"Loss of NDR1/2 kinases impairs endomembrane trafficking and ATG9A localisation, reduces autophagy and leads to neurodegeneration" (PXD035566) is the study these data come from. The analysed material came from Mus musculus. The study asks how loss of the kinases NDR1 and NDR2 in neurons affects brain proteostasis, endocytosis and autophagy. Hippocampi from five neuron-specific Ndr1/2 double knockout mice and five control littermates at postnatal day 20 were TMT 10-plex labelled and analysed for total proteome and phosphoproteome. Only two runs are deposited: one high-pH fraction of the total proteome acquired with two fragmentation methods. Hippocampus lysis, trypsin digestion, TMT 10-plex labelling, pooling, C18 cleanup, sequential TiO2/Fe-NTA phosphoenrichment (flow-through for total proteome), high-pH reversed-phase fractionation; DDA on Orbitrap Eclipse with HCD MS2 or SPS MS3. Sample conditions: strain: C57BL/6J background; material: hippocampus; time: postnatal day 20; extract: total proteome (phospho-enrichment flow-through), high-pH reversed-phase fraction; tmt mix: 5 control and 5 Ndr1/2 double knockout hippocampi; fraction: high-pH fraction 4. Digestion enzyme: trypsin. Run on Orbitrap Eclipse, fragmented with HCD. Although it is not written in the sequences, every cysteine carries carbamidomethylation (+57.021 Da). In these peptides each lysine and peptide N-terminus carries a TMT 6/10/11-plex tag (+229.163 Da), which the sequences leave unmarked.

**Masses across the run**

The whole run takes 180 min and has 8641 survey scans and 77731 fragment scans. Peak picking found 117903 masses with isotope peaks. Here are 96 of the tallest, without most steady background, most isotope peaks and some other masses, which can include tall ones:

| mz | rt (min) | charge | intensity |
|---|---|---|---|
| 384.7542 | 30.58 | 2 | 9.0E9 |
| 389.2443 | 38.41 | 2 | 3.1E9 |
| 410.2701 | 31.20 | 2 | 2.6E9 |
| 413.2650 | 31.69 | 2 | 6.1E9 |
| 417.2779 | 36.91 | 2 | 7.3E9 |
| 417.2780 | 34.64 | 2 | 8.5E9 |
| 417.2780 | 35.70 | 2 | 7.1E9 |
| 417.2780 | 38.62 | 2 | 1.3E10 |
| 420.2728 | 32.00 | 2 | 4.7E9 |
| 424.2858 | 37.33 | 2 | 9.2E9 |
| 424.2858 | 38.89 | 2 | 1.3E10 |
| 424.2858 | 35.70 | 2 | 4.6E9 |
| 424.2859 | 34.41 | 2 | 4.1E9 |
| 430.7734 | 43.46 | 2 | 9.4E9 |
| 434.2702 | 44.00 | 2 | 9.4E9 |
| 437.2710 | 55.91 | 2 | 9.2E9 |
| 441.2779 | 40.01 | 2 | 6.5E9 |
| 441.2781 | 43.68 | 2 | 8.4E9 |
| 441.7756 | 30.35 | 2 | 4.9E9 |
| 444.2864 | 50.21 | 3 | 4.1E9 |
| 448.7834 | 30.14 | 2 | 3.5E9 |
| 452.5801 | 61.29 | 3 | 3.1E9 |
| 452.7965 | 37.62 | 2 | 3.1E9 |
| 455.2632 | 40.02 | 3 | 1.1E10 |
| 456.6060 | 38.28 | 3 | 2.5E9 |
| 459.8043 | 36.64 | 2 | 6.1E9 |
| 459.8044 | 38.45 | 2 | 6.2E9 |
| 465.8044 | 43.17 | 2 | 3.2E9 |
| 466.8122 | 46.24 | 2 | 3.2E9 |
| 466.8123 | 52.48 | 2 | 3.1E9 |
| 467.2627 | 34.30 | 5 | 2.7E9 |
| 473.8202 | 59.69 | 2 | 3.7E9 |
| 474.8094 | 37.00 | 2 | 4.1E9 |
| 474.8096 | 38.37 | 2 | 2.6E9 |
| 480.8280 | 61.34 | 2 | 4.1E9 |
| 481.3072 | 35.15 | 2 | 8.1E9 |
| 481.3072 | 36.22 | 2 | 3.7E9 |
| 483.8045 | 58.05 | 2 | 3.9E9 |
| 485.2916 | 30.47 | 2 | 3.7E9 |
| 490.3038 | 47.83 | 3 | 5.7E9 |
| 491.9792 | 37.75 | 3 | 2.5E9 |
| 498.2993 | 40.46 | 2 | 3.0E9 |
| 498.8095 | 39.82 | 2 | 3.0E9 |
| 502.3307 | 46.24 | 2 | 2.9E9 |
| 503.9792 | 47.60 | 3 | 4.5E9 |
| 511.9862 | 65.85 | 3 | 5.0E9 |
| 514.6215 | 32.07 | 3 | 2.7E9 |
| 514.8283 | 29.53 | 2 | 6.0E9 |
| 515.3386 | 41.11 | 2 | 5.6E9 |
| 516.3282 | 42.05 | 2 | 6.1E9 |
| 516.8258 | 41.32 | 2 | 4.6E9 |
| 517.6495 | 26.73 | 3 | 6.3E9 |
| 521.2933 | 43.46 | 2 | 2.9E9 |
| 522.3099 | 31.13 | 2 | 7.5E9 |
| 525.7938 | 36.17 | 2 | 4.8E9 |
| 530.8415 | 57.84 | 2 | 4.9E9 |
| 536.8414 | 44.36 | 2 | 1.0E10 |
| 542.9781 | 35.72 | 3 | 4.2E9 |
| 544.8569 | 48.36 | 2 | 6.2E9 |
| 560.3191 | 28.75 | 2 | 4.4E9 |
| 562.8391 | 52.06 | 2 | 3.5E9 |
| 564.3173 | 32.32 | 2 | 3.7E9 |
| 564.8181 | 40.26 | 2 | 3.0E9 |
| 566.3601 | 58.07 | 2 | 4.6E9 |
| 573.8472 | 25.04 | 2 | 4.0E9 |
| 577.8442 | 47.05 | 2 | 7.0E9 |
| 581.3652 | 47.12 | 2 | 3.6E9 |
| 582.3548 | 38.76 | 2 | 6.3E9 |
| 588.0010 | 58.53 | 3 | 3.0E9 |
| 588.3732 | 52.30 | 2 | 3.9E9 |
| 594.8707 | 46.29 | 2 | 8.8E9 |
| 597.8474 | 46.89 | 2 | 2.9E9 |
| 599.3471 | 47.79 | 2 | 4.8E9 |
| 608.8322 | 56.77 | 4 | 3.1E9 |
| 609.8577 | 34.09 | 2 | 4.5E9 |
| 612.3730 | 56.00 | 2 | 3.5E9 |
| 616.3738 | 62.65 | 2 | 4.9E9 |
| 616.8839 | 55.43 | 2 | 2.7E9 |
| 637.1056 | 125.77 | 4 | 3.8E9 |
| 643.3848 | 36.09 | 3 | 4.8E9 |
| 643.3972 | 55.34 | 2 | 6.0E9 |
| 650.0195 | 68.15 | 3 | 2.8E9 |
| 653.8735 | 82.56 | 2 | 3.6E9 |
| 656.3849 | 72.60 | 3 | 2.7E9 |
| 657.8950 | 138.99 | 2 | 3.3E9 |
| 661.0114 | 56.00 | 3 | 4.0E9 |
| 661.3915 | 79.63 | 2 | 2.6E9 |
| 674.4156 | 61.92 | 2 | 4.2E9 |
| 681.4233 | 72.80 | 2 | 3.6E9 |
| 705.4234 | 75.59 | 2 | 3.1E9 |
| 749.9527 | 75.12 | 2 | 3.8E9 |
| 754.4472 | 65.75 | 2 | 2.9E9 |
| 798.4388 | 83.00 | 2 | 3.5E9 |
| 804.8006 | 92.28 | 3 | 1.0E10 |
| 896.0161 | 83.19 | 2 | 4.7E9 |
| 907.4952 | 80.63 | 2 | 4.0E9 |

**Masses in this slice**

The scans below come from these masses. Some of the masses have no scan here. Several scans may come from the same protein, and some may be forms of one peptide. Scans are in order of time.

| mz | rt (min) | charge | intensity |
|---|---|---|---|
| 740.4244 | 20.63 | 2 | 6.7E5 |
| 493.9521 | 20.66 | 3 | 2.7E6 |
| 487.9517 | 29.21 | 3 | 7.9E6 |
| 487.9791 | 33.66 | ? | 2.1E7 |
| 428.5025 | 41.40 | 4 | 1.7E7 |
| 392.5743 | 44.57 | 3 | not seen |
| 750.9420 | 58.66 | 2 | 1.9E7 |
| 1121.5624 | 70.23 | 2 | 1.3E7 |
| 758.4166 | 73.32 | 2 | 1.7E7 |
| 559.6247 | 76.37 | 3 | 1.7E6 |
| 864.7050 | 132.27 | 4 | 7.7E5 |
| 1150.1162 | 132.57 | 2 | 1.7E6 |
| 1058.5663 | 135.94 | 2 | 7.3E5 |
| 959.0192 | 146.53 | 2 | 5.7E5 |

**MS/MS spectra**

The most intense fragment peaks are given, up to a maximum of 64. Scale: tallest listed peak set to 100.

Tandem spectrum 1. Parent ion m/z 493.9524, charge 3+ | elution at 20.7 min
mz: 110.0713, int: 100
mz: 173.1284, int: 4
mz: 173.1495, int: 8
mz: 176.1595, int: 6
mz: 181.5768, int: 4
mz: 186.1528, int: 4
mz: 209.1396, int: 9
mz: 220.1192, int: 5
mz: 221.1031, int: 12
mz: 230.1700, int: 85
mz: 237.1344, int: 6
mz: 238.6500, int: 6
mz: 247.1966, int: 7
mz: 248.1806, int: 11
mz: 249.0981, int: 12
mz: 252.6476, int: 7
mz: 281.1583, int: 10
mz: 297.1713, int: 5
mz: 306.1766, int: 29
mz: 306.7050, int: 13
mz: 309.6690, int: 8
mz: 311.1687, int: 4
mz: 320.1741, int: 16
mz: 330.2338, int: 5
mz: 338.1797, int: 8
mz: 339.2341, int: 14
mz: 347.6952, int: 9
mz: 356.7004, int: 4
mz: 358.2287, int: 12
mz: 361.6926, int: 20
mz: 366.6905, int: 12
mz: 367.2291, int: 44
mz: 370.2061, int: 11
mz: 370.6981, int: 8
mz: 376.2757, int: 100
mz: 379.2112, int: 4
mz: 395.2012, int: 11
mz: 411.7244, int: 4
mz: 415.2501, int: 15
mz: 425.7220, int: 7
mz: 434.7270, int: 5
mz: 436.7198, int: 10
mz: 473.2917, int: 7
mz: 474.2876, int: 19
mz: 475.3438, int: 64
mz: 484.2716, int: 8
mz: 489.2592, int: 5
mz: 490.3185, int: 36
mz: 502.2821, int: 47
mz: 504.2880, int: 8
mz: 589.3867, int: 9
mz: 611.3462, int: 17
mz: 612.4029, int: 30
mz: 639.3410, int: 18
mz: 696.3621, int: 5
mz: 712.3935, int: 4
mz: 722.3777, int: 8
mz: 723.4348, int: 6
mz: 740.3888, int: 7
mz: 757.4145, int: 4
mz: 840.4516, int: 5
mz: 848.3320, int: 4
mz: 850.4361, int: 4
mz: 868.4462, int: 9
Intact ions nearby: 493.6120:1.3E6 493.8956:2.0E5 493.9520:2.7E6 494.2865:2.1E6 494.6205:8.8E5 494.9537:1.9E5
Candidate sequences:
1) QGSHTQHVK	99%
Protein: Receptor-type tyrosine-protein phosphatase R (Ptprr, Q62132)
Peak identities:
imm(H)	110.0713
HV-CO internal	209.1396
cleaved tag	230.1700
HV internal	237.1344
y3++	306.7050
b4-H2O++	311.1687
b4++	320.1741
a1+	330.2338
b1+	358.2287
b5-H2O++	361.6926
b5++	370.6981
y1+	376.2757
b2+	415.2501
b6-H2O++	425.7220
b6++	434.7270
a3+	474.2876
y2+	475.3438
b3-H2O+	484.2716
b3+	502.2821
a4+	611.3462
y3+	612.4029
b4+	639.3410
a5+	712.3935
b5-H2O+	722.3777
y4-NH3+	723.4348
b5+	740.3888
a6+	840.4516
b6-H2O+	850.4361
b6+	868.4462

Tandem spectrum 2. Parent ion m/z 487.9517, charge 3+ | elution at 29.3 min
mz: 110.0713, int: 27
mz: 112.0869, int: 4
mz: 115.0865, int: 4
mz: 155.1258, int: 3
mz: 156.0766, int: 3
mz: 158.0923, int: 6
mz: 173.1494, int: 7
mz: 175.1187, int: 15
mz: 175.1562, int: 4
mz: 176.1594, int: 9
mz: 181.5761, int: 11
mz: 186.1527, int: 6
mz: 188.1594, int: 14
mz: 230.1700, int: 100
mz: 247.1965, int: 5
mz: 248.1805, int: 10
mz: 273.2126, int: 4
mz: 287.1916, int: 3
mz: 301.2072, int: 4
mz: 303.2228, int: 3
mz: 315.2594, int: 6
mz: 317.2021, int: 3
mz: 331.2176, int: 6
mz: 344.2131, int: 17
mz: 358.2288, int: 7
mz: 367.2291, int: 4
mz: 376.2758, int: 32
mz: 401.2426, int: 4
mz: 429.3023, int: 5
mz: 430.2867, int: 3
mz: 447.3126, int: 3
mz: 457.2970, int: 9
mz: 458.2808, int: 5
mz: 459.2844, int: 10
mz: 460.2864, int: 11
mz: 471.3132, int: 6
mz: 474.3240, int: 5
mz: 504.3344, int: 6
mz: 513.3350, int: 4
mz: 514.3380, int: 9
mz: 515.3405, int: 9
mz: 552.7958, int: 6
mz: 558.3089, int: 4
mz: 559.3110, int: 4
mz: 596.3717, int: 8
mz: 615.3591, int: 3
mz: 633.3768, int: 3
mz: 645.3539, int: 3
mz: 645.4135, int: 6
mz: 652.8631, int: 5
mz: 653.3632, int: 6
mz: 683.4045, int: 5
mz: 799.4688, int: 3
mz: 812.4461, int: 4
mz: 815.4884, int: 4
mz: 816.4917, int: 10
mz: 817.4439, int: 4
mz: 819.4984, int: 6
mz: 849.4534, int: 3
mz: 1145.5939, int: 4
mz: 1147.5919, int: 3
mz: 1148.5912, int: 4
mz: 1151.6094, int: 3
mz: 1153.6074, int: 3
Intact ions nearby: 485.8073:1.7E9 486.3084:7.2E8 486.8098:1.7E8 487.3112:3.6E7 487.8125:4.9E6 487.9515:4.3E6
Candidate sequences:
1) NLRSEEQK	99%
Protein: Protein LYRIC (Mtdh, Q80WJ7)
Peak identities:
imm(R-NH3)	112.0869
cleaved tag	230.1700
b1+	344.2131
y1+	376.2758
a2+	429.3023
b2+	457.2970
y2+	504.3344
b3-NH3+	596.3717
y3+	633.3768
b4-NH3+	683.4045
b5-NH3+	812.4461
y5+	849.4534

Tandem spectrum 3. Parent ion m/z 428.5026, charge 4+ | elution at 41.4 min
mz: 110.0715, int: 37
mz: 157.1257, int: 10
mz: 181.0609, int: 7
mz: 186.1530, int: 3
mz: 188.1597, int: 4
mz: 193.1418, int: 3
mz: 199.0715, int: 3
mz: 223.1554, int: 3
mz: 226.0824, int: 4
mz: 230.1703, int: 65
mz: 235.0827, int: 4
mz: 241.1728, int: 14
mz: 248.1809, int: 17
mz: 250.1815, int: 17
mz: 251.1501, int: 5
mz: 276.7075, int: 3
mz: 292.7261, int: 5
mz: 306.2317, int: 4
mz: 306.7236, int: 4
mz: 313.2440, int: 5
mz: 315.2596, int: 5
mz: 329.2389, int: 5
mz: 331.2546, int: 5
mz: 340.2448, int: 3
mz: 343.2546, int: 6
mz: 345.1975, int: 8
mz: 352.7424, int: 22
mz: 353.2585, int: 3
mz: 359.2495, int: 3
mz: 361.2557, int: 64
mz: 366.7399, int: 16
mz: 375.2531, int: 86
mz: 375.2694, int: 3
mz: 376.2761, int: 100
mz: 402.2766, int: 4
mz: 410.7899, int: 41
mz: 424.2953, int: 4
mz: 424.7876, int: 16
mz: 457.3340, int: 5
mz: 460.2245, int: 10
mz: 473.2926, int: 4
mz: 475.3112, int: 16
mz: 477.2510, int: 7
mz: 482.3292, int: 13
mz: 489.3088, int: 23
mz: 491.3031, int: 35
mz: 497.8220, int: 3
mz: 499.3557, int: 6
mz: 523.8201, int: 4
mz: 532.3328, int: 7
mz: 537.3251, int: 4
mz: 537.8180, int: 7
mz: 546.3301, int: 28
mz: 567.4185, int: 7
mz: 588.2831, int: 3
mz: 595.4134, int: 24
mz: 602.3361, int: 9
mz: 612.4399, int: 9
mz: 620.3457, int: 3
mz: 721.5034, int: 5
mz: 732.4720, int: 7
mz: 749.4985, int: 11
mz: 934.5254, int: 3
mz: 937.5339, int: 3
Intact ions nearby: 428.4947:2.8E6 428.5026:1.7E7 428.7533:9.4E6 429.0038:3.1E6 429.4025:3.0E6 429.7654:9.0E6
Candidate sequences:
1) IRLHVENEDK	99%
Protein: Coatomer subunit delta (Arcn1, Q5XJY5)
Peak identities:
imm(H)	110.0715
LH-CO internal	223.1554
cleaved tag	230.1703
b2++	250.1815
LH internal	251.1501
b3++	306.7236
a1+	315.2596
b1+	343.2546
y1-NH3+	359.2495
b4-NH3++	366.7399
b4++	375.2531
y1+	376.2761
b5++	424.7876
y2-H2O+	473.2926
b2-NH3+	482.3292
b6++	489.3088
y2+	491.3031
b2+	499.3557
b7-H2O++	537.3251
b7-NH3++	537.8180
b7++	546.3301
b3-NH3+	595.4134
y3-H2O+	602.3361
b3+	612.4399
y3+	620.3457
a4+	721.5034
b4-NH3+	732.4720
b4+	749.4985

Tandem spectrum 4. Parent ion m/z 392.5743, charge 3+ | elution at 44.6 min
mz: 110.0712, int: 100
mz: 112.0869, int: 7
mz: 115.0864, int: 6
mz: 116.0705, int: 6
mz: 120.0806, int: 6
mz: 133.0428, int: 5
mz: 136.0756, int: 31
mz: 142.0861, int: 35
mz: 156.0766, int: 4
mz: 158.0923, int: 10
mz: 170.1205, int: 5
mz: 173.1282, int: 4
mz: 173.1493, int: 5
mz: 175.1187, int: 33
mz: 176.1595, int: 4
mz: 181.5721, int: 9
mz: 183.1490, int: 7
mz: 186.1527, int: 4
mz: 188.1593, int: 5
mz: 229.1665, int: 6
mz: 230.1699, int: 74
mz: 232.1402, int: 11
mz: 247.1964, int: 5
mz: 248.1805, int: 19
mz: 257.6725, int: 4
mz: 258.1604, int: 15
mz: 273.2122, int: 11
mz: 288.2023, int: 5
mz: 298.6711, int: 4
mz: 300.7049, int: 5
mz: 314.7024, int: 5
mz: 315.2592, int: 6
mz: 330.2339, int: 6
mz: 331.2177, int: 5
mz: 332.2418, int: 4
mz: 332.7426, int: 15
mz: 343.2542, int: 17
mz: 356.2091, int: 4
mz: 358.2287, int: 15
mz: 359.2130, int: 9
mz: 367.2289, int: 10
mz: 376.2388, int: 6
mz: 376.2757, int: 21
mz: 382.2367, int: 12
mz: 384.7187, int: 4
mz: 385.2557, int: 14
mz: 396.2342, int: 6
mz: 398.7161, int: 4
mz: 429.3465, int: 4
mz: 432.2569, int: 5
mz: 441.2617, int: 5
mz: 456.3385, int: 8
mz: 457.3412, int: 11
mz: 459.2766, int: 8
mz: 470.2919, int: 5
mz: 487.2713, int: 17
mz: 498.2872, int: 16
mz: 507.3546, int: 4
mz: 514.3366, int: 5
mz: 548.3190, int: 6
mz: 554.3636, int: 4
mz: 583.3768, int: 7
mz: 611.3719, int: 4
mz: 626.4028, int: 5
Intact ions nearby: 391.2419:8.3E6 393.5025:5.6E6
Candidate sequences:
1) ERLYPLR	99%
Protein: Large ribosomal subunit protein uL29 (Rpl35, Q6ZWV7)
Peak identities:
imm(R-NH3)	112.0869
imm(Y)	136.0756
y1-NH3+	158.0923
y1+	175.1187
cleaved tag	230.1699
b2++	258.1604
y2+	288.2023
b3++	314.7024
a1+	331.2177
b1+	359.2130
y3+	385.2557
b4++	396.2342
b2-NH3+	498.2872
y4+	548.3190
b3-NH3+	611.3719

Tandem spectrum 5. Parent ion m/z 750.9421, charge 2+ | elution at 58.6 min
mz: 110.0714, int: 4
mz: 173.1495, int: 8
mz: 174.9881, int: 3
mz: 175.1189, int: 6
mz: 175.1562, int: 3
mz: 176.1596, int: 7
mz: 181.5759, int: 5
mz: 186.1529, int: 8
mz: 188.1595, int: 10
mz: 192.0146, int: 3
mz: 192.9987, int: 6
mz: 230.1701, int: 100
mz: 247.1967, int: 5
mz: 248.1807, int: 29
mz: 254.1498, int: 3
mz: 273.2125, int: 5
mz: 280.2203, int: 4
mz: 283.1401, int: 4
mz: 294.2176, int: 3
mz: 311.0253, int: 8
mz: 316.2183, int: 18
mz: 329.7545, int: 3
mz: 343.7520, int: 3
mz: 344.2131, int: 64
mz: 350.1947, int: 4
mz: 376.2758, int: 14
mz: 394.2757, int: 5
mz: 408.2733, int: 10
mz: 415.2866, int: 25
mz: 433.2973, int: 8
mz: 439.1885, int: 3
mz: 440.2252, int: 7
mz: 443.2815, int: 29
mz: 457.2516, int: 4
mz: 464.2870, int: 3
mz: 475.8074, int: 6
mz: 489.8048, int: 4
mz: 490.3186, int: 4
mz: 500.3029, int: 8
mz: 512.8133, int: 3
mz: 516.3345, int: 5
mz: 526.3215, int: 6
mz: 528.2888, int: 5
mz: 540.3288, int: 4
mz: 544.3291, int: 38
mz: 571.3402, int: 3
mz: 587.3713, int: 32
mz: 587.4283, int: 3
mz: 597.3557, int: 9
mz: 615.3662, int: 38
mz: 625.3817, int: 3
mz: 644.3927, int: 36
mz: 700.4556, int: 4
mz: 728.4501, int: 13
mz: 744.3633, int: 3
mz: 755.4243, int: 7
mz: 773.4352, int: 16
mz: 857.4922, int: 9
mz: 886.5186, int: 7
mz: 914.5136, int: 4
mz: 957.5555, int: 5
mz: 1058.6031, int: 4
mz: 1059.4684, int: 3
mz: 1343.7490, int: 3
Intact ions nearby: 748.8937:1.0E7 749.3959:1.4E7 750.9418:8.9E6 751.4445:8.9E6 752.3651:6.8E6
Candidate sequences:
1) NVTAIQ(deam)GPGGK	99%
Protein: Isocitrate dehydrogenase [NAD] subunit alpha, mitochondrial (Idh3a, Q9D6R2)
Peak identities:
cleaved tag	230.1701
a1+	316.2183
b1+	344.2131
y1+	376.2758
a2+	415.2866
y2+	433.2973
b2+	443.2815
y3+	490.3186
a3+	516.3345
b3-H2O+	526.3215
b3+	544.3291
y4+	587.3713
b4-H2O+	597.3557
b4+	615.3662
y5+	644.3927
a5+	700.4556
b5+	728.4501
y6+	773.4352
b6+	857.4922
y7+	886.5186
b7+	914.5136
y8+	957.5555
y9+	1058.6031

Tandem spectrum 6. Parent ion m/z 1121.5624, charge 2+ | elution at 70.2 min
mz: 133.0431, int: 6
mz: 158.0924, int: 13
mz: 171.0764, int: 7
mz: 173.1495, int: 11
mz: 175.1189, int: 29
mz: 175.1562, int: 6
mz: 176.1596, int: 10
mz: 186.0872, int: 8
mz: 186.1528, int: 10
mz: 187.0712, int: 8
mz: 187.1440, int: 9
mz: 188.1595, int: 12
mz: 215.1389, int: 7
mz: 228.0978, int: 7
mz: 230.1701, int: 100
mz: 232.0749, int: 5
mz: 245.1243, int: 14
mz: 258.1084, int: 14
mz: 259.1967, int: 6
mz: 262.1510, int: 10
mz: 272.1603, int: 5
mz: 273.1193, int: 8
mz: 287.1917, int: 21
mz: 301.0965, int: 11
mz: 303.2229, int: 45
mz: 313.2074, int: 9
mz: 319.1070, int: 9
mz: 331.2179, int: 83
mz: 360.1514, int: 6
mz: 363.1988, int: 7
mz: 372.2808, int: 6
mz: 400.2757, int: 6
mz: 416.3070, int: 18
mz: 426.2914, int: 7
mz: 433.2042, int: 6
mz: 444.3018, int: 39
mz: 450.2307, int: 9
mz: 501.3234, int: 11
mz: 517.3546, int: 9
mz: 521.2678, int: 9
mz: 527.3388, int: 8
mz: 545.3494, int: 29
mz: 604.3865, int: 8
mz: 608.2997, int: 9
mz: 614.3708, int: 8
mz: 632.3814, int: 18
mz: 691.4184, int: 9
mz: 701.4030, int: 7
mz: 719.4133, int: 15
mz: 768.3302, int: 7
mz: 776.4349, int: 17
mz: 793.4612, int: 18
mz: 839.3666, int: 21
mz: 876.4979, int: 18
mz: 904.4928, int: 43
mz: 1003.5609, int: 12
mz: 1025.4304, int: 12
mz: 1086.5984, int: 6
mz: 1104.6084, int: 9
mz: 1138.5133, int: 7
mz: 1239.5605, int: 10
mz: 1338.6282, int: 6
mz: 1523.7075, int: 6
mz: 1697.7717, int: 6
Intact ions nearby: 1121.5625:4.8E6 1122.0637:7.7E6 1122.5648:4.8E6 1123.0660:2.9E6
Candidate sequences:
1) TLTSSGQVTLGEACSASTSR	99%
Protein: Kinesin-like protein KIF21A (Kif21a, Q9QXL2)
Peak identities:
imm(C(cam))	133.0431
y1-NH3+	158.0924
y1+	175.1189
GQ internal	186.0872
GE internal	187.0712
LT-CO internal	187.1440
LT internal	215.1389
cleaved tag	230.1701
AC internal	232.0749
y2-NH3+	245.1243
GEA internal	258.1084
y2+	262.1510
TLG internal	272.1603
SGQ internal	273.1193
ACS-H2O internal	301.0965
a1+	303.2229
ACS internal	319.1070
b1+	331.2179
SSGQ internal	360.1514
y3+	363.1988
a2+	416.3070
b2-H2O+	426.2914
y4-NH3+	433.2042
b2+	444.3018
y4+	450.2307
a3+	517.3546
y5+	521.2678
b3-H2O+	527.3388
b3+	545.3494
a4+	604.3865
y6+	608.2997
b4-H2O+	614.3708
b4+	632.3814
a5+	691.4184
b5-H2O+	701.4030
b5+	719.4133
y7+	768.3302
b6+	776.4349
y8+	839.3666
a7+	876.4979
b7+	904.4928
b8+	1003.5609
y10+	1025.4304
b9-H2O+	1086.5984
b9+	1104.6084
y11+	1138.5133
y12+	1239.5605
y13+	1338.6282
y15+	1523.7075
y17+	1697.7717

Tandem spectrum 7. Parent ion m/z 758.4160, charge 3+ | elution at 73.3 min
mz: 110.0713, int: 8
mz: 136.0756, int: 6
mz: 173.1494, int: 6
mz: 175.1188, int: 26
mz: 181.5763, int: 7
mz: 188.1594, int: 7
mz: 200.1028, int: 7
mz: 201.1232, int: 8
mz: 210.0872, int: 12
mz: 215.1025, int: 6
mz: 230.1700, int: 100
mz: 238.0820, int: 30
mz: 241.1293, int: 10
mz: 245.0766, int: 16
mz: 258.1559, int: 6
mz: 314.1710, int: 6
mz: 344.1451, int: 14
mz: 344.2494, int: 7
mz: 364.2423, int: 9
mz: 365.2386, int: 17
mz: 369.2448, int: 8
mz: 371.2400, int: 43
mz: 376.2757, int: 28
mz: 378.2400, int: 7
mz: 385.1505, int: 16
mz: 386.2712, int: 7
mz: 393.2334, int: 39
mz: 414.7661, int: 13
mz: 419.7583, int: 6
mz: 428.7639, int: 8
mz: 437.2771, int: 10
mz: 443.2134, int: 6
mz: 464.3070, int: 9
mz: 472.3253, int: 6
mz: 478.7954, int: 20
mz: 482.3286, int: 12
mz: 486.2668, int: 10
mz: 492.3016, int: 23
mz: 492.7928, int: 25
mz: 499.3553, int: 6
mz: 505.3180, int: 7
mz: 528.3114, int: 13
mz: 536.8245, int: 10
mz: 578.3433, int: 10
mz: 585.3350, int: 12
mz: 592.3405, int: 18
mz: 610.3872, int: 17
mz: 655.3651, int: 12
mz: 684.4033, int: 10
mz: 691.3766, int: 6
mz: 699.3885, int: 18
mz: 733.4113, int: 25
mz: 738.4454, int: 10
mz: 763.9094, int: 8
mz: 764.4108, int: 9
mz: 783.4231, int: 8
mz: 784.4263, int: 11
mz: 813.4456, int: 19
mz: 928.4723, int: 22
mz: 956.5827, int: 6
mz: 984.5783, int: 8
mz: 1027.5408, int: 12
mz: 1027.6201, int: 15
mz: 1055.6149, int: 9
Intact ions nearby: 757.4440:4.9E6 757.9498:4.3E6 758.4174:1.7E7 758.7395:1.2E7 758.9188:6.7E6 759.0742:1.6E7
Candidate sequences:
1) RLQQTQAQVEEVVDIMR via the M+1 peak	99%
Protein: Vesicle-associated membrane protein 1 (Vamp1, Q62442)
Peak identities:
y1+	175.1188
cleaved tag	230.1700
b4++	378.2400
b1+	386.2712
b5-H2O++	419.7583
b5++	428.7639
b2-NH3+	482.3286
b6++	492.7928
b2+	499.3553
b7++	528.3114
b8++	592.3405
b3-NH3+	610.3872
b4-NH3+	738.4454
a6+	956.5827
b6+	984.5783
a7+	1027.6201
b7+	1055.6149

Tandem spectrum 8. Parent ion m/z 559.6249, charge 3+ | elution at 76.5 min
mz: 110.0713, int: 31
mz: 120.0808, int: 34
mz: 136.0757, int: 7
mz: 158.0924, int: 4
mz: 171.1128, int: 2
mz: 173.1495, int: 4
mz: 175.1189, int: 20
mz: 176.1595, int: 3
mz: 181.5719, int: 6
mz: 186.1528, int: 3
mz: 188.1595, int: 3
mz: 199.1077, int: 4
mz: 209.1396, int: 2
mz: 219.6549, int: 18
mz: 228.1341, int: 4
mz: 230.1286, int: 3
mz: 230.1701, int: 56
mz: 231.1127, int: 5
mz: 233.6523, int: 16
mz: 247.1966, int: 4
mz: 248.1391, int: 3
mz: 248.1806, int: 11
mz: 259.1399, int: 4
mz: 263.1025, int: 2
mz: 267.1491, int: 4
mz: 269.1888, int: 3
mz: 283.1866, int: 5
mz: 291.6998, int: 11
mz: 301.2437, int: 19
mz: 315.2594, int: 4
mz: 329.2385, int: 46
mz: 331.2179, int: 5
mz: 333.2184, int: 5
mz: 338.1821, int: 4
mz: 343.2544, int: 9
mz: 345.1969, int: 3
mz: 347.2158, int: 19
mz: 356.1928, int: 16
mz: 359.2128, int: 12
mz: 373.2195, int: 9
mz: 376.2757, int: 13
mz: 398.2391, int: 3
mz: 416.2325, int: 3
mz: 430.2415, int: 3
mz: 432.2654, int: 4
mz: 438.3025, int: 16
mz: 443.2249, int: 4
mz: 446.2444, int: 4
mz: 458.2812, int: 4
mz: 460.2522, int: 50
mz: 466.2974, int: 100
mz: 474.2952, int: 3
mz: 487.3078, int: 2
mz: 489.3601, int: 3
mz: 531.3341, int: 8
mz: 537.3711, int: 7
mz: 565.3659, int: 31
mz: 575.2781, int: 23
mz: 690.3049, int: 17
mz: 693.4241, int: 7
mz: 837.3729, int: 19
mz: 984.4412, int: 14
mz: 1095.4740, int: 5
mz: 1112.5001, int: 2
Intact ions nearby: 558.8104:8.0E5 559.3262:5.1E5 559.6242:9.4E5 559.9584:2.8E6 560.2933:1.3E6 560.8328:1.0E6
Candidate sequences:
1) VHVQFFDDSPTR	99%
Protein: DNA mismatch repair protein Msh6 (Msh6, P54276)
Peak identities:
imm(H)	110.0713
imm(F)	120.0808
y1-NH3+	158.0924
PT-CO internal	171.1128
y1+	175.1189
PT internal	199.1077
VQ internal	228.1341
cleaved tag	230.1701
b2++	233.6523
y2-NH3+	259.1399
FD internal	263.1025
b3++	283.1866
a1+	301.2437
b1+	329.2385
b4++	347.2158
y3-NH3+	356.1928
y3+	373.2195
a2+	438.3025
y4-NH3+	443.2249
y4+	460.2522
b2+	466.2974
a3+	537.3711
b3+	565.3659
y5+	575.2781
y6+	690.3049
b4+	693.4241
y7+	837.3729
y8+	984.4412
y9-NH3+	1095.4740
y9+	1112.5001

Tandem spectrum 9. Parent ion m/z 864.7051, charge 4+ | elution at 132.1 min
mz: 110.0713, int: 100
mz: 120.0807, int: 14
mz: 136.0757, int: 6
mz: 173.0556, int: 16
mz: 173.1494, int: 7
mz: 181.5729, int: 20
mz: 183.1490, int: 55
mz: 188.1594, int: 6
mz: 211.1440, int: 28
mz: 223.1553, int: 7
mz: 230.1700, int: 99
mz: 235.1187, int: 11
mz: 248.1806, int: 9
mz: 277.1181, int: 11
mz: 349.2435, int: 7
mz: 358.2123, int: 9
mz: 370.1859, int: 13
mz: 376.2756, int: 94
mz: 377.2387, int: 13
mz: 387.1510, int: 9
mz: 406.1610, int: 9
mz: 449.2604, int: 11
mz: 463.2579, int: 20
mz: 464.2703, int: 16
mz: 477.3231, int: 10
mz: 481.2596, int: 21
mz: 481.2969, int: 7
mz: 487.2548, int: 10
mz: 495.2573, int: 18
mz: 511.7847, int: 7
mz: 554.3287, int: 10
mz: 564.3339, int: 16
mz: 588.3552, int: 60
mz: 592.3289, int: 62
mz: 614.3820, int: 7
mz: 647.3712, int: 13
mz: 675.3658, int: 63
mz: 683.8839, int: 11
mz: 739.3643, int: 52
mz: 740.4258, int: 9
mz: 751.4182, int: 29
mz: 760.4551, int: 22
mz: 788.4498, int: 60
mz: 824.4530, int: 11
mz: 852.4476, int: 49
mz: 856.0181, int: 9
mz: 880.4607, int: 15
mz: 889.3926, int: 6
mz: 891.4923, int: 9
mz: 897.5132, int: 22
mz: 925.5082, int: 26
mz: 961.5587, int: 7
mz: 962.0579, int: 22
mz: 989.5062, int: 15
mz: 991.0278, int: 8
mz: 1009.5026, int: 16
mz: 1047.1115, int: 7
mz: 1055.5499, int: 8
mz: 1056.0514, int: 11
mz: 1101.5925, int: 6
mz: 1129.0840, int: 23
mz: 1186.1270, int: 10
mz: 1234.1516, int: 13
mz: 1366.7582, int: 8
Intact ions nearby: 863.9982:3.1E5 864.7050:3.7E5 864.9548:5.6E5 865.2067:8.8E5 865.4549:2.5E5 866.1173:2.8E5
Candidate sequences:
1) FSQM(ox)LHPIFEEASDVIKEEYPDK	99%
Protein: Endoplasmic reticulum resident protein 44 (Erp44, Q9D1Q6)
Peak identities:
imm(H)	110.0713
imm(F)	120.0807
imm(Y)	136.0757
PI-CO internal	183.1490
PI internal	211.1440
cleaved tag	230.1700
HP internal	235.1187
FE internal	277.1181
a1+	349.2435
PIF internal	358.2123
y1+	376.2756
b1+	377.2387
FEE internal	406.1610
b2+	464.2703
PIFE internal	487.2548
b6++	495.2573
a3+	564.3339
y3+	588.3552
b3+	592.3289
y7-NH3++	675.3658
y7++	683.8839
b4+	739.3643
y8++	740.4258
y4+	751.4182
b5-CH4SO+	788.4498
a5+	824.4530
b5+	852.4476
y5+	880.4607
b6-CH4SO+	925.5082
b6+	989.5062
y13++	991.0278
y6+	1009.5026
y14++	1055.5499
y14++ iso1	1056.0514
y15++	1129.0840
y17++	1234.1516
y7+	1366.7582

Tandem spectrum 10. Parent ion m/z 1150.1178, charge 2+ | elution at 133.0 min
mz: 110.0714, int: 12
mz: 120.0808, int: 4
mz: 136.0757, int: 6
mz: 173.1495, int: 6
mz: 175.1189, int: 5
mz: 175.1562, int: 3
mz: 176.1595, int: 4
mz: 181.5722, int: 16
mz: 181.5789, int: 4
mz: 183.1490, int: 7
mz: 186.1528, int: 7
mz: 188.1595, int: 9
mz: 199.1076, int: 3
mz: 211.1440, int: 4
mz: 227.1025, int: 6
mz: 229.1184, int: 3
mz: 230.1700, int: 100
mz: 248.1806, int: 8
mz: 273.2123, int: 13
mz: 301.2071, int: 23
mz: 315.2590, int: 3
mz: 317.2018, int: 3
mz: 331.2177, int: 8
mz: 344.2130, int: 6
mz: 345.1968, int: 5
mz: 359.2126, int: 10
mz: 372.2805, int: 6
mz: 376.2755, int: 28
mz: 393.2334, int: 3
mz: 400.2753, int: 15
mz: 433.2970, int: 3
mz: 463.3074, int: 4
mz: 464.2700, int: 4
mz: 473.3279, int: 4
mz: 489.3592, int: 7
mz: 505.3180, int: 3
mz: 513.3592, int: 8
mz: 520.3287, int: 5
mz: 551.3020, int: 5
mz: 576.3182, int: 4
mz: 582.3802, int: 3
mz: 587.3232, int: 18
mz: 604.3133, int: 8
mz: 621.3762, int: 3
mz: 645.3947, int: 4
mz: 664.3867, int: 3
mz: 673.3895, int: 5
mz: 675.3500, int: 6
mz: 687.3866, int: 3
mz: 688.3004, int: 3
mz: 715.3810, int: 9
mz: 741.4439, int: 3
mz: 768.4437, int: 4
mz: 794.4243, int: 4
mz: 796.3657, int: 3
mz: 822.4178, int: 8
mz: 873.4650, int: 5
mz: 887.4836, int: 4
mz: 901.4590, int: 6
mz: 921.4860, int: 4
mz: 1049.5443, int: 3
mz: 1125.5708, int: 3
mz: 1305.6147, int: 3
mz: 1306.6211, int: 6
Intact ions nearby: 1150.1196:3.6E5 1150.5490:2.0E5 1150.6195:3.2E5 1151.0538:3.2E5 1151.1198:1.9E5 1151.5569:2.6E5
Candidate sequences:
1) AVLCVDSTDDLLFTGSK	99%
Protein: Kinesin-like protein KIF21A (Kif21a, Q9QXL2)
Peak identities:
imm(F)	120.0808
cleaved tag	230.1700
a1+	273.2123
b1+	301.2071
a2+	372.2805
y1+	376.2755
b2+	400.2753
y2+	463.3074
b3+	513.3592
y3+	520.3287
y4+	621.3762
a4+	645.3947
b4+	673.3895
y5+	768.4437
b6+	887.4836
b10+	1305.6147

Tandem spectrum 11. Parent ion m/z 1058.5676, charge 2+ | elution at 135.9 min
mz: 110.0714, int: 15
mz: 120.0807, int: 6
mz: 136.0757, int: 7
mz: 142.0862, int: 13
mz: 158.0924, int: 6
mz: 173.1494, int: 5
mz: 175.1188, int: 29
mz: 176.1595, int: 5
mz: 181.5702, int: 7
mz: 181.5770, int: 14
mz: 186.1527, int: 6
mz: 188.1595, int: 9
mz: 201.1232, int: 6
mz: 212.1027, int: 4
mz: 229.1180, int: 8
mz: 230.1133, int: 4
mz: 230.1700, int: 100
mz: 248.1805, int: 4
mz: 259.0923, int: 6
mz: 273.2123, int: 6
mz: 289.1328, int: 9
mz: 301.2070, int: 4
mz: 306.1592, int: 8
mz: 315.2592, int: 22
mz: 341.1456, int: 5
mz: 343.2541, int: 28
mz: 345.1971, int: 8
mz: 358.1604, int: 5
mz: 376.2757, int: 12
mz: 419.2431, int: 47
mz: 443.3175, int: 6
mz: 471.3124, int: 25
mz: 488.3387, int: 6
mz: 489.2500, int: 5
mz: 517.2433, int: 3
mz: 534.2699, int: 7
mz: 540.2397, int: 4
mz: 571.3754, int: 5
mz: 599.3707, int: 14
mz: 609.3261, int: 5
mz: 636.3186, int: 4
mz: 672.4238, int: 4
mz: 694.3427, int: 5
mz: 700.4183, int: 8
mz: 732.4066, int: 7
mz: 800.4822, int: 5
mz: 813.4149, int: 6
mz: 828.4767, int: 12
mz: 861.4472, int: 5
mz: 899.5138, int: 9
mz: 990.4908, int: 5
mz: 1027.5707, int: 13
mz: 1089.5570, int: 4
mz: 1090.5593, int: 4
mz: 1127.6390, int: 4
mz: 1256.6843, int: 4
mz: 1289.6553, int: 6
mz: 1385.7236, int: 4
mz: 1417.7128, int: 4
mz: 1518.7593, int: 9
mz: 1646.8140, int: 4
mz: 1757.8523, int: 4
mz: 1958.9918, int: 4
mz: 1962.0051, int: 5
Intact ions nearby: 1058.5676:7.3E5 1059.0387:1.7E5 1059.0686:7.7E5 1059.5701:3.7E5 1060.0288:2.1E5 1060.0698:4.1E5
Candidate sequences:
1) LQQTQAQVEEVVDIMR	99%
Protein: Vesicle-associated membrane protein 1 (Vamp1, Q62442)
Peak identities:
y1-NH3+	158.0924
y1+	175.1188
VE-CO internal	201.1232
QT-H2O internal	212.1027
VE internal	229.1180
QT internal	230.1133
cleaved tag	230.1700
EE internal	259.0923
y2-NH3+	289.1328
y2+	306.1592
a1+	315.2592
b1+	343.2541
VEE internal	358.1604
y3+	419.2431
a2+	443.3175
b2+	471.3124
y4-NH3+	517.2433
y4+	534.2699
a3+	571.3754
b3+	599.3707
y11-NH3++	636.3186
a4+	672.4238
b4+	700.4183
y6+	732.4066
a5+	800.4822
b5+	828.4767
y7+	861.4472
b6+	899.5138
y8+	990.4908
b7+	1027.5707
y9+	1089.5570
y9+ iso1	1090.5593

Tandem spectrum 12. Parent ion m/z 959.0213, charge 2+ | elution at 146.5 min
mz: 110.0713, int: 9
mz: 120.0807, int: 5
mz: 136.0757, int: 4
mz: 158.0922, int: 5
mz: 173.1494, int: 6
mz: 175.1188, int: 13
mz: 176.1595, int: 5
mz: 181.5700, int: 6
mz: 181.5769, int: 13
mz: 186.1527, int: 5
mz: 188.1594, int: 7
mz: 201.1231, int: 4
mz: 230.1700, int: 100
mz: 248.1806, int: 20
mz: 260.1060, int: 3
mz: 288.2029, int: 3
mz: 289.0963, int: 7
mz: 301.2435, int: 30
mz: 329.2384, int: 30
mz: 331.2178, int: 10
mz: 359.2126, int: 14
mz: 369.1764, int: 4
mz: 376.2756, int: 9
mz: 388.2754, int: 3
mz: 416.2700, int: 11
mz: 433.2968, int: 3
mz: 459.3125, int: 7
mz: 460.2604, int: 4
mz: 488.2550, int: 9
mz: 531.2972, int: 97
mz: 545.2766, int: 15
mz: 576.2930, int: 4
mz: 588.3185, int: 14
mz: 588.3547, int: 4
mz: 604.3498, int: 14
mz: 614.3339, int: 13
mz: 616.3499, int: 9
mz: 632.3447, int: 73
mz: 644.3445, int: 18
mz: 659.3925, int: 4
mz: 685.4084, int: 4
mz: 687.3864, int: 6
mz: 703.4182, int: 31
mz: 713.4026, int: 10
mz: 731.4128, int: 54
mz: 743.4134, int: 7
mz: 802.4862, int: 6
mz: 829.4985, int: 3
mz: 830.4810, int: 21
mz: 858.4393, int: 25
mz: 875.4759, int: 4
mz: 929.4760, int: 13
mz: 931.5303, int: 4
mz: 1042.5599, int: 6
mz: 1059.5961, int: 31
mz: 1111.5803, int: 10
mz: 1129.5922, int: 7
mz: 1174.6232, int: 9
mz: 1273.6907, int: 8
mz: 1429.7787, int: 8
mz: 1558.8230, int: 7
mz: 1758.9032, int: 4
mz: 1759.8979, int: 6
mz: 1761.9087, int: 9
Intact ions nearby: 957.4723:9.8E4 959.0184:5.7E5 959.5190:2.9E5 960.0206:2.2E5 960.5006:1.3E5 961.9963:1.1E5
Candidate sequences:
1) EEGVVDALSIVCQLR	99%
Protein: Receptor-type tyrosine-protein phosphatase R (Ptprr, Q62132)
Peak identities:
y1-NH3+	158.0922
y1+	175.1188
cleaved tag	230.1700
y2+	288.2029
a1+	331.2178
b1+	359.2126
a2+	460.2604
b2+	488.2550
b3+	545.2766
y4+	576.2930
a4+	616.3499
b4+	644.3445
b5+	743.4134
b6+	858.4393
y7+	875.4759
b7+	929.4760
b8+	1042.5599
y9+	1059.5961
b9-H2O+	1111.5803
b9+	1129.5922
y10+	1174.6232
y11+	1273.6907
y13+	1429.7787
y14+	1558.8230

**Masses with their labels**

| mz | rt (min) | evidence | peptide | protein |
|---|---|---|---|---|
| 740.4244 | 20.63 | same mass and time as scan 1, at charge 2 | QGSHTQHVK | Ptprr |
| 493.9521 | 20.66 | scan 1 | QGSHTQHVK | Ptprr |
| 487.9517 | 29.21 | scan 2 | NLRSEEQK | Mtdh |
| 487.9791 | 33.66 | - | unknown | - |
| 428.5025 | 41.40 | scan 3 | IRLHVENEDK | Arcn1 |
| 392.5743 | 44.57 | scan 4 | ERLYPLR | Rpl35 |
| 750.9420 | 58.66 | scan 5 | NVTAIQ(deam)GPGGK | Idh3a |
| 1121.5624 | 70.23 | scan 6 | TLTSSGQVTLGEACSASTSR | Kif21a |
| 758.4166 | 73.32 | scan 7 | RLQQTQAQVEEVVDIMR via the M+1 peak | Vamp1 |
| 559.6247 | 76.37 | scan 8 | VHVQFFDDSPTR | Msh6 |
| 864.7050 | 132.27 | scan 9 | FSQM(ox)LHPIFEEASDVIKEEYPDK | Erp44 |
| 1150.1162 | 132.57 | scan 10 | AVLCVDSTDDLLFTGSK | Kif21a |
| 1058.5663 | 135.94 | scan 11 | LQQTQAQVEEVVDIMR | Vamp1 |
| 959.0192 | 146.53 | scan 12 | EEGVVDALSIVCQLR | Ptprr |

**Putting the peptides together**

- Scans 1 and 12: 2 peptides of Receptor-type tyrosine-protein phosphatase R (Ptprr, Q62132). These scans cover residues 536-544 and 609-623 of its 656 residues.
- Scans 6 and 10: 2 peptides of Kinesin-like protein KIF21A (Kif21a, Q9QXL2). These scans cover residues 1347-1363 and 1422-1441 of its 1672 residues.
- Scans 7 and 11: 2 peptides of Vesicle-associated membrane protein 1 (Vamp1, Q62442). These scans cover residues 33-49 of its 118 residues.